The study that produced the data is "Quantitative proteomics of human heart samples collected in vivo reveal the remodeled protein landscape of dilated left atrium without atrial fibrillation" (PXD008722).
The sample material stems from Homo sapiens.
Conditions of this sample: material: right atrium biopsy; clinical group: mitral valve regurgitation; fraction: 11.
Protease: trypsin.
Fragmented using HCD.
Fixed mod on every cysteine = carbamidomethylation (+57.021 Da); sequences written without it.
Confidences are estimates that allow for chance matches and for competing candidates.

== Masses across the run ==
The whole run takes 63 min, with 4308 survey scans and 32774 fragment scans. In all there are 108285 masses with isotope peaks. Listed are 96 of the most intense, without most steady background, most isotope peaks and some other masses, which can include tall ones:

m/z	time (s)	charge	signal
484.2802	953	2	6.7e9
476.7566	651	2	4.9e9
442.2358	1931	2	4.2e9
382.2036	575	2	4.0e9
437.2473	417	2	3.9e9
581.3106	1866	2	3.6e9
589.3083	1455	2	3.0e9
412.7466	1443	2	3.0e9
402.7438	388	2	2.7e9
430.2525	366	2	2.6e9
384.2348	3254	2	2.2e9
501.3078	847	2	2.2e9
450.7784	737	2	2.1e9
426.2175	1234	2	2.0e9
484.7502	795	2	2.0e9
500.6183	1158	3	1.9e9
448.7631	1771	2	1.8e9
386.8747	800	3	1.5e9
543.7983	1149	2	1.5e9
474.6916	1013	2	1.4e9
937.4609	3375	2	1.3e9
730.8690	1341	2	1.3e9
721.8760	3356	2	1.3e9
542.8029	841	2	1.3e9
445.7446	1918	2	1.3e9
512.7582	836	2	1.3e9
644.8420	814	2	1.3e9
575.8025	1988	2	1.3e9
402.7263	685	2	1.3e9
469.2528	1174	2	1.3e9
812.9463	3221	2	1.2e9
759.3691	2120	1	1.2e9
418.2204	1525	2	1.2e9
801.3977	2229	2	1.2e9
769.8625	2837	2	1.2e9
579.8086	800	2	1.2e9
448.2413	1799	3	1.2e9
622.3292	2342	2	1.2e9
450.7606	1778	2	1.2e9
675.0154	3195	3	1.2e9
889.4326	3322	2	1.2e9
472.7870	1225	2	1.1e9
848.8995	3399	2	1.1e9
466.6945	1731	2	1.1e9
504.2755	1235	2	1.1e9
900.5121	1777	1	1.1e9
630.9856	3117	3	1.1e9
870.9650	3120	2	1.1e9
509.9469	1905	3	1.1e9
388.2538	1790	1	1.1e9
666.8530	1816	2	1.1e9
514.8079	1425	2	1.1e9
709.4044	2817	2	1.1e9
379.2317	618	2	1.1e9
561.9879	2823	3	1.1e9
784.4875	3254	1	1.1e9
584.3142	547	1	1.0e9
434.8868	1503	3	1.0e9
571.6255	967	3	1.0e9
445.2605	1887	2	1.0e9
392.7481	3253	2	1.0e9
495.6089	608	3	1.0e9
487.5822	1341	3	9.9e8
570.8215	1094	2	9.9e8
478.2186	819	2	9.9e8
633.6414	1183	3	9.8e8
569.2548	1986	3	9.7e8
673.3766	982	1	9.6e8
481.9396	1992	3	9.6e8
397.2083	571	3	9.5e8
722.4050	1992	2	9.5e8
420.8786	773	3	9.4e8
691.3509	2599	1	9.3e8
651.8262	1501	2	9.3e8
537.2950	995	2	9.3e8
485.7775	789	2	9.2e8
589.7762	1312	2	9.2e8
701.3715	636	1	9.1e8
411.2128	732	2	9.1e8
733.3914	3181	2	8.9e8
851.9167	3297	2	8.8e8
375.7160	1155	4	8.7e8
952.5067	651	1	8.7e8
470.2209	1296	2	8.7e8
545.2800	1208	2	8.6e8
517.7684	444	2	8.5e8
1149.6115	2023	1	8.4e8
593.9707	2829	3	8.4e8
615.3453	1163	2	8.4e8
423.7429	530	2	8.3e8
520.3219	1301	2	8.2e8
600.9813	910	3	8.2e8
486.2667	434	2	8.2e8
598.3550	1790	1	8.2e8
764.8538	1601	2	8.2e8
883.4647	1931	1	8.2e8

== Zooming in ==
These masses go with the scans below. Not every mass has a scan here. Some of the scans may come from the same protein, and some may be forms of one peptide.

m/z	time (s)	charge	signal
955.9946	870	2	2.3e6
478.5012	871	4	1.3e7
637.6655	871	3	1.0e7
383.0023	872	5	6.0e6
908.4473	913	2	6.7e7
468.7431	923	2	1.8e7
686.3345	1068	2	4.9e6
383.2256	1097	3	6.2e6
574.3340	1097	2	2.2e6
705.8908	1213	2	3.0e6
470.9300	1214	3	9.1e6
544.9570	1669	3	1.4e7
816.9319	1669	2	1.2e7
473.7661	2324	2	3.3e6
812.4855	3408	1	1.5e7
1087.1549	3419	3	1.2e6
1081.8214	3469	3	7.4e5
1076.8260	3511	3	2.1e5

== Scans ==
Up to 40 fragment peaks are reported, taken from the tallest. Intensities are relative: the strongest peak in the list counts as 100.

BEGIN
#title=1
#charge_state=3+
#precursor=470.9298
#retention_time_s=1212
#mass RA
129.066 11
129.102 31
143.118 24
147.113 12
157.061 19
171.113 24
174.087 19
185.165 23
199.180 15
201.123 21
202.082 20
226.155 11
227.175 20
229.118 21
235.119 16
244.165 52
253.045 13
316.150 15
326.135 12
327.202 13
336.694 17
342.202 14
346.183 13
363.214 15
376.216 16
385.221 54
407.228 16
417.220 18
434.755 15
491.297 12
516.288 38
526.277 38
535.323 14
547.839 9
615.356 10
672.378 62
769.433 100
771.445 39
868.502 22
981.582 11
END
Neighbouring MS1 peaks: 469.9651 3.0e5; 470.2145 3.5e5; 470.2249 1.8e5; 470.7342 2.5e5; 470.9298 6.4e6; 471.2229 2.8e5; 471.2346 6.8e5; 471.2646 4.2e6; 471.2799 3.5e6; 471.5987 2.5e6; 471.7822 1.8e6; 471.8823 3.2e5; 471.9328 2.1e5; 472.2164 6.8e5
Matched peaks: 147.113 y1 +K | 244.165 y2 +P | 407.228 y3 +Y | 535.323 y4 +K | 672.378 y5 +H | 336.694 y5^2 | 769.433 y6 +P | 385.221 y6^2 | 868.502 y7 +V | 434.755 y7^2 | 981.582 y8 +I | 491.297 y8^2 | 547.839 y9^2 +I | 202.082 b2 +NS | 129.102 y1-18 | 226.155 y2-18 | 174.087 a2 | 199.180 internal II-28 | 201.123 internal DI-28 | 227.175 internal II | 229.118 internal DI | 235.119 internal PH | 316.150 internal SDI | 342.202 internal DII | 363.214 internal PHK | 526.277 internal PHKY
Sequence: NSDIIVPHKYPK
Certainty: 0.99
Competing matches: n/a
Protein: Titin (TTN, Q8WZ42)

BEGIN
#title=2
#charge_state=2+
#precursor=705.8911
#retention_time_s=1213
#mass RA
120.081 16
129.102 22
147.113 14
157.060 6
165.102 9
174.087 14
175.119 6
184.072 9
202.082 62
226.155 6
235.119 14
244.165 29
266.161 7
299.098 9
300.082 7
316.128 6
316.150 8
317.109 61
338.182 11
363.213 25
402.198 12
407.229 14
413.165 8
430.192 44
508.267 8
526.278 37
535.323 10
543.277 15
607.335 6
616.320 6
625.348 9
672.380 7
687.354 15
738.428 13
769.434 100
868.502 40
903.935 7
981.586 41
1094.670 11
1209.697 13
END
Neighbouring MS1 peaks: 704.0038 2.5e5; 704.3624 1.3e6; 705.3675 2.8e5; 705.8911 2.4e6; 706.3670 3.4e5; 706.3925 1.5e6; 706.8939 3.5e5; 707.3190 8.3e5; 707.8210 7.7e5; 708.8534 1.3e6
Same neutral mass as scan 1, at another charge and at about the same time. Shared peaks include scan 1's y1, y2, y3, y4, y5, y6, y7 and y8.
Matched peaks: 147.113 y1 +K | 244.165 y2 +P | 407.229 y3 +Y | 535.323 y4 +K | 672.380 y5 +H | 769.434 y6 +P | 868.502 y7 +V | 981.586 y8 +I | 1094.670 y9 +I | 1209.697 y10 +D | 202.082 b2 +NS | 317.109 b3 +D | 430.192 b4 +I | 543.277 b5 +I | 129.102 y1-18 | 226.155 y2-18 | 184.072 b2-18 | 299.098 b3-18 | 300.082 b3-17 | 413.165 b4-17 | 174.087 a2 | 402.198 a4 | 235.119 internal PH | 266.161 internal HK | 316.150 internal SDI | 363.213 internal PHK | 526.278 internal PHKY
Sequence: NSDIIVPHKYPK
Certainty: 0.99
Competing matches: n/a
Protein: Titin (TTN, Q8WZ42)

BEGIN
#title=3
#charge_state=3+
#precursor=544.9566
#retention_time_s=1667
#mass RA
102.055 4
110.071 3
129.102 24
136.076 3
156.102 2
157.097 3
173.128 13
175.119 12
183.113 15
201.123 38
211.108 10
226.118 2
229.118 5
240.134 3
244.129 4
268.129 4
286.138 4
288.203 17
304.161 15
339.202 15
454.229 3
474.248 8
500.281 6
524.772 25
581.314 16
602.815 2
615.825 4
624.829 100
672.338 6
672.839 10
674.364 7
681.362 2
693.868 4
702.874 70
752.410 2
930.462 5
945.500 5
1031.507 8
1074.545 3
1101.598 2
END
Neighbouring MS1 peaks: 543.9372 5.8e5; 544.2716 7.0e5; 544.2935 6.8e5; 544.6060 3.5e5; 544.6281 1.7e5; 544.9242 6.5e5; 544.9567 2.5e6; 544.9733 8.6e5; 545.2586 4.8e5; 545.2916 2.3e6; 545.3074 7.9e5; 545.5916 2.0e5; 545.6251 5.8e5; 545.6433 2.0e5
Matched peaks: 175.119 y1 +R | 304.161 y2 +E | 474.248 y8^2 | 524.772 y9^2 +T | 581.314 y10^2 +I | 624.829 y11^2 +S | 674.364 y12^2 +V | 702.874 y13^2 +G | 752.410 y14^2 +V | 229.118 b2 +EV | 286.138 b3 +G | 930.462 y8-17 | 1031.507 y9-17 | 615.825 y11-18^2 | 693.868 y13-18^2 | 211.108 b2-18 | 268.129 b3-18 | 454.229 b5-18 | 102.055 a1 | 201.123 a2 | 129.102 internal VG-28 | 157.097 internal VG | 226.118 internal GVS-18 | 244.129 internal GVS
Sequence: EVGVSITGTTVREER
Certainty: 0.99
Competing matches: n/a
Protein: Titin (TTN, Q8WZ42)

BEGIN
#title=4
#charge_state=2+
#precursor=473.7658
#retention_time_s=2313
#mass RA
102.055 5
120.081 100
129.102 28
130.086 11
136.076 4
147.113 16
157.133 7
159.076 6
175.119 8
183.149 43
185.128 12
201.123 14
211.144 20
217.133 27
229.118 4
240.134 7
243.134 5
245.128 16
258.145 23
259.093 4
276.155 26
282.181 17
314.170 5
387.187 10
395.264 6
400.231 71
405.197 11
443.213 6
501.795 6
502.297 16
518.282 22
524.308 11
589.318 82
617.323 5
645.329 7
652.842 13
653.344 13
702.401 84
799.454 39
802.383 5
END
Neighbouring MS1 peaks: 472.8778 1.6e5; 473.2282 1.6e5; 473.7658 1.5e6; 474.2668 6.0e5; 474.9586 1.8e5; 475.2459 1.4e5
Matched peaks: 147.113 y1 +K | 276.155 y2 +E | 405.197 y3 +E | 518.282 y4 +L | 589.318 y5 +A | 702.401 y6 +L | 799.454 y7 +P | 400.231 y7^2 | 245.128 b2 +FP | 129.102 y1-18 | 130.086 y1-17 | 258.145 y2-18 | 387.187 y3-18 | 217.133 a2 | 157.133 internal LA-28 | 183.149 internal PL-28 | 185.128 internal LA | 211.144 internal PL | 243.134 internal LE | 259.093 internal EE | 282.181 internal PLA | 314.170 internal ALE | 395.264 internal PLAL | 443.213 internal ALEE | 524.308 internal PLALE | 102.055 E immonium | 120.081 F immonium
Sequence: FPLALEEK
Certainty: 0.99
Competing matches: n/a
Protein: Titin (TTN, Q8WZ42)

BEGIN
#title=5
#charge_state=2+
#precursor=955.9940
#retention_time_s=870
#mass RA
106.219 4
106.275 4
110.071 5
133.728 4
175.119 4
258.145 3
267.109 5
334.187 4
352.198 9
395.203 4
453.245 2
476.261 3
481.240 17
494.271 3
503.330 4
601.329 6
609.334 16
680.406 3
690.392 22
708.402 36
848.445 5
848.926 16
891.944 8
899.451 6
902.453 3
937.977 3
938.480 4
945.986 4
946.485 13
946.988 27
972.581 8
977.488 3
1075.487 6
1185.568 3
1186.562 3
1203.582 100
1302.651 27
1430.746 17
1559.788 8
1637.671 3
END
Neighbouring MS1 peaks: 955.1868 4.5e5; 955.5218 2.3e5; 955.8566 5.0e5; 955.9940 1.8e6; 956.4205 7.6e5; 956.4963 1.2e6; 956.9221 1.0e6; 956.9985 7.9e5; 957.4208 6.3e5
Matched peaks: 503.330 y4 | 848.445 y7 +SEE | 977.488 y8 +E | 1203.582 y10 +PE | 1302.651 y11 +V | 1430.746 y12 +K | 1559.788 y13 +E | 848.926 y14^2 +H | 899.451 y15^2 +T | 352.198 b3 +ITH | 481.240 b4 +E | 609.334 b5 +K | 708.402 b6 +V | 1185.568 y10-18 | 1186.562 y10-17 | 334.187 b3-18 | 690.392 b6-18 | 453.245 a4 | 680.406 a6 | 946.988 parent-18^2 | 258.145 internal EK | 267.109 internal HE | 395.203 internal HEK | 494.271 internal HEKV | 110.071 H immonium
Sequence: ITHEKVPEESEELRSK
Certainty: 0.99
Competing matches: n/a
Protein: Titin (TTN, Q8WZ42)

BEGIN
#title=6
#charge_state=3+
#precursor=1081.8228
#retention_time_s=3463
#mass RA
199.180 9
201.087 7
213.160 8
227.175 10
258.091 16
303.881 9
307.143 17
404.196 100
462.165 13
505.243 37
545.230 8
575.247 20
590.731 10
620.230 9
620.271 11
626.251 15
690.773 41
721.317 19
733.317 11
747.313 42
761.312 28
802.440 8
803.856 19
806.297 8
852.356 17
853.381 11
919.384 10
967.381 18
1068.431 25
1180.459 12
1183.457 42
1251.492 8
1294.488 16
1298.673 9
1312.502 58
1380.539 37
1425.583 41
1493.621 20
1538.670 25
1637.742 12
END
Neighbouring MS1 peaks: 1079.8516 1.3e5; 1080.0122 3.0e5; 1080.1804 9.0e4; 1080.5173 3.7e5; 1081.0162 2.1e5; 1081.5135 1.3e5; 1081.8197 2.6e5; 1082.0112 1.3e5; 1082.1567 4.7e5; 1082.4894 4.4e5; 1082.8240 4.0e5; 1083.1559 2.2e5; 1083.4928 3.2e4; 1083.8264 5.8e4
Matched peaks: 307.143 y2 +CK | 404.196 y3 +P | 505.243 y4 +T | 620.271 y5 +D | 721.317 y6 +T | 852.356 y7 +M | 967.381 y8 +D | 1068.431 y9 +T | 1183.457 y10 +D | 1312.502 y11 +E | 1425.583 y12 +L | 1538.670 y13 +L | 1637.742 y14 +V | 201.087 b2 +AE | 462.165 b4 +NM[Oxidation] | 575.247 b5 +L | 761.312 b7 +GE | 1180.459 b11 | 1251.492 b12 +A | 1380.539 b13 +E | 1493.621 b14 +L | 1294.488 y11-18 | 733.317 a7 | 199.180 internal LL-28 | 213.160 internal LV | 227.175 internal LL | 258.091 internal PC
Sequence: AENM[Oxidation]LGESTCAAELLVLLEDTDMTDTPCK
Certainty: 0.99
Competing matches: n/a
Protein: Titin (TTN, Q8WZ42)

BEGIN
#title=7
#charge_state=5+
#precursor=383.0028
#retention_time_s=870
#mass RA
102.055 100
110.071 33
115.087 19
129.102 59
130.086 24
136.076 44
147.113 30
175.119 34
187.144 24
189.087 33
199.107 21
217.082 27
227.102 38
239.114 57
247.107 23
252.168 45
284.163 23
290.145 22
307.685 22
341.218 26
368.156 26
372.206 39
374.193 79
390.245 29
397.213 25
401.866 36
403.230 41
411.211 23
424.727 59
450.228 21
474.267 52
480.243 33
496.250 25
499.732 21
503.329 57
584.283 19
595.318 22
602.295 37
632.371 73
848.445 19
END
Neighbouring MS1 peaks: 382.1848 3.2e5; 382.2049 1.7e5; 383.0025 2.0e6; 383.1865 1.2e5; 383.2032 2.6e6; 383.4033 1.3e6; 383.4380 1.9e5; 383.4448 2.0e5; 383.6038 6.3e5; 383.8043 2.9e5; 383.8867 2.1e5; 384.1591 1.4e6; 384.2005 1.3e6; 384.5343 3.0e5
Matched peaks: 147.113 y1 +K | 390.245 y3 +RS | 503.329 y4 +L | 252.168 y4^2 | 632.371 y5 +E | 848.445 y7 +SE | 424.727 y7^2 | 602.295 y10^2 +PEE | 401.866 y10^3 | 403.230 b7^2 | 129.102 y1-18 | 130.086 y1-17 | 307.685 y5-18^2 | 372.206 y6-18^2 | 480.243 y8-18^2 | 187.144 a2 | 189.087 internal ES-28 | 199.107 internal PE-28 | 217.082 internal ES | 227.102 internal PE | 239.114 internal TH | 368.156 internal THE | 496.250 internal THEK | 102.055 E immonium | 110.071 H immonium
Sequence: ITHEKVPEESEELRSK
Certainty: 0.90
Competing matches: n/a
Protein: Titin (TTN, Q8WZ42)

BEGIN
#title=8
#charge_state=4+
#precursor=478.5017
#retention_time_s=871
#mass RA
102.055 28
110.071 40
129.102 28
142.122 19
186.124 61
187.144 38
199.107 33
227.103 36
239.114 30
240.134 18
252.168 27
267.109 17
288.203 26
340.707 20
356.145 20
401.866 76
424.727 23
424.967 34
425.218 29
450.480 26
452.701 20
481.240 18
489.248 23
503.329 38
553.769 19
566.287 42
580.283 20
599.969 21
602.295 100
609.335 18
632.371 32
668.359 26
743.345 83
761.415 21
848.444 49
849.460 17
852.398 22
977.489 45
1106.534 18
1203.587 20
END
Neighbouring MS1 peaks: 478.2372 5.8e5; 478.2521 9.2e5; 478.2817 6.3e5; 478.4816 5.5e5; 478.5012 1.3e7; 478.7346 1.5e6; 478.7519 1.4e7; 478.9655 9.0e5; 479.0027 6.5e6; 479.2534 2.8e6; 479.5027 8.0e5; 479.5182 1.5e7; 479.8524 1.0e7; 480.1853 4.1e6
Same neutral mass as scan 7, at another charge and at about the same time. The peaks in common include scan 7's y4, y4^2, y5, y7, y7^2, y10^2 and y10^3.
Matched peaks: 503.329 y4 | 252.168 y4^2 | 632.371 y5 +E | 761.415 y6 +E | 848.444 y7 +S | 424.727 y7^2 | 977.489 y8 +E | 489.248 y8^2 | 1106.534 y9 +E | 553.769 y9^2 | 1203.587 y10 +P | 602.295 y10^2 | 401.866 y10^3 | 566.287 y14^3 | 424.967 y14^4 | 599.969 y15^3 +T | 481.240 b4 | 609.335 b5 +K | 129.102 y1-18 | 187.144 a2 | 199.107 internal PE-28 | 227.103 internal PE | 239.114 internal TH | 267.109 internal HE | 356.145 internal PEE | 102.055 E immonium | 110.071 H immonium | 425.218 y14^4 isotope
Sequence: ITHEKVPEESEELRSK
Certainty: 0.99
Competing matches: n/a
Protein: Titin (TTN, Q8WZ42)

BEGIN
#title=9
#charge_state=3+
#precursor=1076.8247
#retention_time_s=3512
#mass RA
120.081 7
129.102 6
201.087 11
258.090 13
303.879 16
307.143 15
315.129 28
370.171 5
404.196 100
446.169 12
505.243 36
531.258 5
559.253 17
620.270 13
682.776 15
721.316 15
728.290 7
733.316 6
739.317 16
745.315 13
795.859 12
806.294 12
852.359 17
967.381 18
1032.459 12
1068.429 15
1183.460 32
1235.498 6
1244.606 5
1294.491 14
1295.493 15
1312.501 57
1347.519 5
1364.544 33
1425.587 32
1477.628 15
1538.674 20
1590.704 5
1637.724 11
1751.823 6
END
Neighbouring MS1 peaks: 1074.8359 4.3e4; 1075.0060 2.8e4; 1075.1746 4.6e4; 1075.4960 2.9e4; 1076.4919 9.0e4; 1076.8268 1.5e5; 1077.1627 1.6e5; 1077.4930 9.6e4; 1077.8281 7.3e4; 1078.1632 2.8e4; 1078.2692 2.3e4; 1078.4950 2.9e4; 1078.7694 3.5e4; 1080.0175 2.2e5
Matched peaks: 307.143 y2 +CK | 404.196 y3 +P | 505.243 y4 +T | 620.270 y5 +D | 721.316 y6 +T | 852.359 y7 +M | 967.381 y8 +D | 1068.429 y9 +T | 1183.460 y10 +D | 1312.501 y11 +E | 1425.587 y12 +L | 1538.674 y13 +L | 1637.724 y14 +V | 201.087 b2 +AE | 315.129 b3 +N | 446.169 b4 +M | 559.253 b5 +L | 745.315 b7 +GE | 1235.498 b12 | 1364.544 b13 +E | 1477.628 b14 +L | 1590.704 b15 +L | 129.102 y1-18 | 1294.491 y11-18 | 728.290 b7-17 | 1347.519 b13-17 | 531.258 a5 | 258.090 internal PC | 1295.493 y11-18 isotope
Sequence: AENMLGESTCAAELLVLLEDTDMTDTPCK as its M+1 isotope
Certainty: 0.99
Competing matches: n/a
Protein: Titin (TTN, Q8WZ42)

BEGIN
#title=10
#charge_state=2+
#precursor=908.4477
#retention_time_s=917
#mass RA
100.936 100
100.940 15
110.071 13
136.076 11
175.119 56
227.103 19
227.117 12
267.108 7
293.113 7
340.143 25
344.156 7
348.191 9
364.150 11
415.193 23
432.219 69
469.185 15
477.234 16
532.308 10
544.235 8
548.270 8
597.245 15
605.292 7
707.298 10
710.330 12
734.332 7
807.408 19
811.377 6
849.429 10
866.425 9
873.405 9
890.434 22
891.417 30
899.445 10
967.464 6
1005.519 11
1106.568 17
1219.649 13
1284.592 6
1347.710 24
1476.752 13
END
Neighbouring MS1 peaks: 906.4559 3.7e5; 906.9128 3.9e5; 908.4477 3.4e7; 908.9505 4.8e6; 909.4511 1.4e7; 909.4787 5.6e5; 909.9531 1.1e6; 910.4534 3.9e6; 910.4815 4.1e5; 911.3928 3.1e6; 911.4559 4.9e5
Matched peaks: 532.308 y4 | 849.429 y7 +TTD | 1005.519 y9 +GV | 1106.568 y10 +T | 1219.649 y11 +L | 1347.710 y13 +GA | 1476.752 y14 +E | 807.408 y15^2 +H | 340.143 b3 +MAH | 469.185 b4 +E | 597.245 b6 +GA | 710.330 b7 +L | 811.377 b8 +T | 967.464 b10 +GV | 1284.592 b13 +TTD | 899.445 parent-18^2 | 110.071 H immonium
Sequence: MAHEGALTGVTTDQKEK
Certainty: 0.99
Competing matches: n/a
Protein: Titin (TTN, Q8WZ42)

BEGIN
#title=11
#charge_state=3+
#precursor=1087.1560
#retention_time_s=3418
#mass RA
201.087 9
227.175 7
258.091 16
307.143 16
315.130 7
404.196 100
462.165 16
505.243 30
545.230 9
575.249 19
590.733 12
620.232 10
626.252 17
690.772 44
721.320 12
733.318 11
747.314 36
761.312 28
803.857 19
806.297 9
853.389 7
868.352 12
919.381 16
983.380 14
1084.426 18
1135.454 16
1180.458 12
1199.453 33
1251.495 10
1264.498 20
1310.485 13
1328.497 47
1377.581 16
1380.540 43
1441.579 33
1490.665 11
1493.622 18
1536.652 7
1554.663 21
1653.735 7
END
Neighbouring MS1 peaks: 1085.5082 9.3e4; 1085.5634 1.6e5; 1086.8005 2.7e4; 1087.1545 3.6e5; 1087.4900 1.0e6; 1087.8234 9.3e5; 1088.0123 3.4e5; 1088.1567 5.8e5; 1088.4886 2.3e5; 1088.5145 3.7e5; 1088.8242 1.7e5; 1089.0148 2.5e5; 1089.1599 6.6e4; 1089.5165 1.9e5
Compared with scan 6, this peptide measures about 16.00 Da heavier. Shared peaks include scan 6's b11, b12, b13, b14, y2, y3, y4 and y6. Moved by the same mass: scan 6's y7 to 868.352, y8 to 983.380, y9 to 1084.426, y10 to 1199.453, y11 to 1328.497.
Matched peaks: 307.143 y2 +CK | 404.196 y3 +P | 505.243 y4 +T | 721.320 y6 +TD | 868.352 y7 +M[Oxidation] | 983.380 y8 +D | 1084.426 y9 +T | 1199.453 y10 +D | 1328.497 y11 +E | 1441.579 y12 +L | 1554.663 y13 +L | 1653.735 y14 +V | 201.087 b2 +AE | 315.130 b3 +N | 462.165 b4 +M[Oxidation] | 575.249 b5 +L | 761.312 b7 +GE | 1180.458 b11 | 1251.495 b12 +A | 1380.540 b13 +E | 1493.622 b14 +L | 919.381 y8-64 | 1135.454 y10-64 | 1264.498 y11-64 | 1310.485 y11-18 | 1377.581 y12-64 | 1490.665 y13-64 | 1536.652 y13-18 | 733.318 a7 | 227.175 internal LL | 258.091 internal PC
Sequence: AENM[Oxidation]LGESTCAAELLVLLEDTDM[Oxidation]TDTPCK
Certainty: 0.99
Competing matches: n/a
Protein: Titin (TTN, Q8WZ42)

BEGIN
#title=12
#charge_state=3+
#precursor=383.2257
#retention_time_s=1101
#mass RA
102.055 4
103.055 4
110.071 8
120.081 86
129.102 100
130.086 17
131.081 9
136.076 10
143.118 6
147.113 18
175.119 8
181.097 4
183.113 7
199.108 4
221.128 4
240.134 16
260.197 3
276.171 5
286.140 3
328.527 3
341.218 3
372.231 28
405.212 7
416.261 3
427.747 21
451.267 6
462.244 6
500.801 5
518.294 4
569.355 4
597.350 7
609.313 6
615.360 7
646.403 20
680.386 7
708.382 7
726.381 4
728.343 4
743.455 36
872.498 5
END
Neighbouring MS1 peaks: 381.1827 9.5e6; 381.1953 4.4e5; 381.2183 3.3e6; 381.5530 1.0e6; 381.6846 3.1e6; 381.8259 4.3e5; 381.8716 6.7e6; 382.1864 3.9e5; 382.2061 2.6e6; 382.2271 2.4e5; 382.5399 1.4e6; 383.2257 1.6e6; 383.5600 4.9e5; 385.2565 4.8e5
Matched peaks: 147.113 y1 +K | 646.403 y5 | 743.455 y6 +P | 372.231 y6^2 | 872.498 y7 +E | 500.801 y8^2 +K | 276.171 b2 +FK | 405.212 b3 +E | 129.102 y1-18 | 130.086 y1-17 | 427.747 y7-18^2 | 597.350 internal PPRFV | 102.055 E immonium | 120.081 F immonium
Sequence: FKEPPRFVK
Certainty: 0.99
Competing matches: n/a
Protein: Titin (TTN, Q8WZ42)

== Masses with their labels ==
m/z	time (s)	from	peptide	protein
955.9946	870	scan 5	ITHEKVPEESEELRSK	TTN
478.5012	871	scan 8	ITHEKVPEESEELRSK	TTN
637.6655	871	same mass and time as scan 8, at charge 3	ITHEKVPEESEELRSK	TTN
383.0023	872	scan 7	ITHEKVPEESEELRSK	TTN
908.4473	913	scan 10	MAHEGALTGVTTDQKEK	TTN
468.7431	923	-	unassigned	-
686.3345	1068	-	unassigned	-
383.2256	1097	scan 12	FKEPPRFVK	TTN
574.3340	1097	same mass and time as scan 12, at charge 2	FKEPPRFVK	TTN
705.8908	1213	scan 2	NSDIIVPHKYPK	TTN
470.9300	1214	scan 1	NSDIIVPHKYPK	TTN
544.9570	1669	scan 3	EVGVSITGTTVREER	TTN
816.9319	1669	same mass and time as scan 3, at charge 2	EVGVSITGTTVREER	TTN
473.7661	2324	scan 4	FPLALEEK	TTN
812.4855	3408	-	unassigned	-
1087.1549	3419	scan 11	AENM[Oxidation]LGESTCAAELLVLLEDTDM[Oxidation]TDTPCK	TTN
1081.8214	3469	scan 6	AENM[Oxidation]LGESTCAAELLVLLEDTDMTDTPCK	TTN
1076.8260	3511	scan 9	AENMLGESTCAAELLVLLEDTDMTDTPCK as its M+1 isotope	TTN

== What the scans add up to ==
- Scans 1, 2, 3, 4, 5, 6, 7, 8, 9, 10, 11 and 12: 7 peptides of Titin (TTN, Q8WZ42). These scans cover residues 901-915, 1592-1603, 1822-1838, 1985-2000, 3696-3724, 4013-4020 and 7474-7482 of its 34350 residues.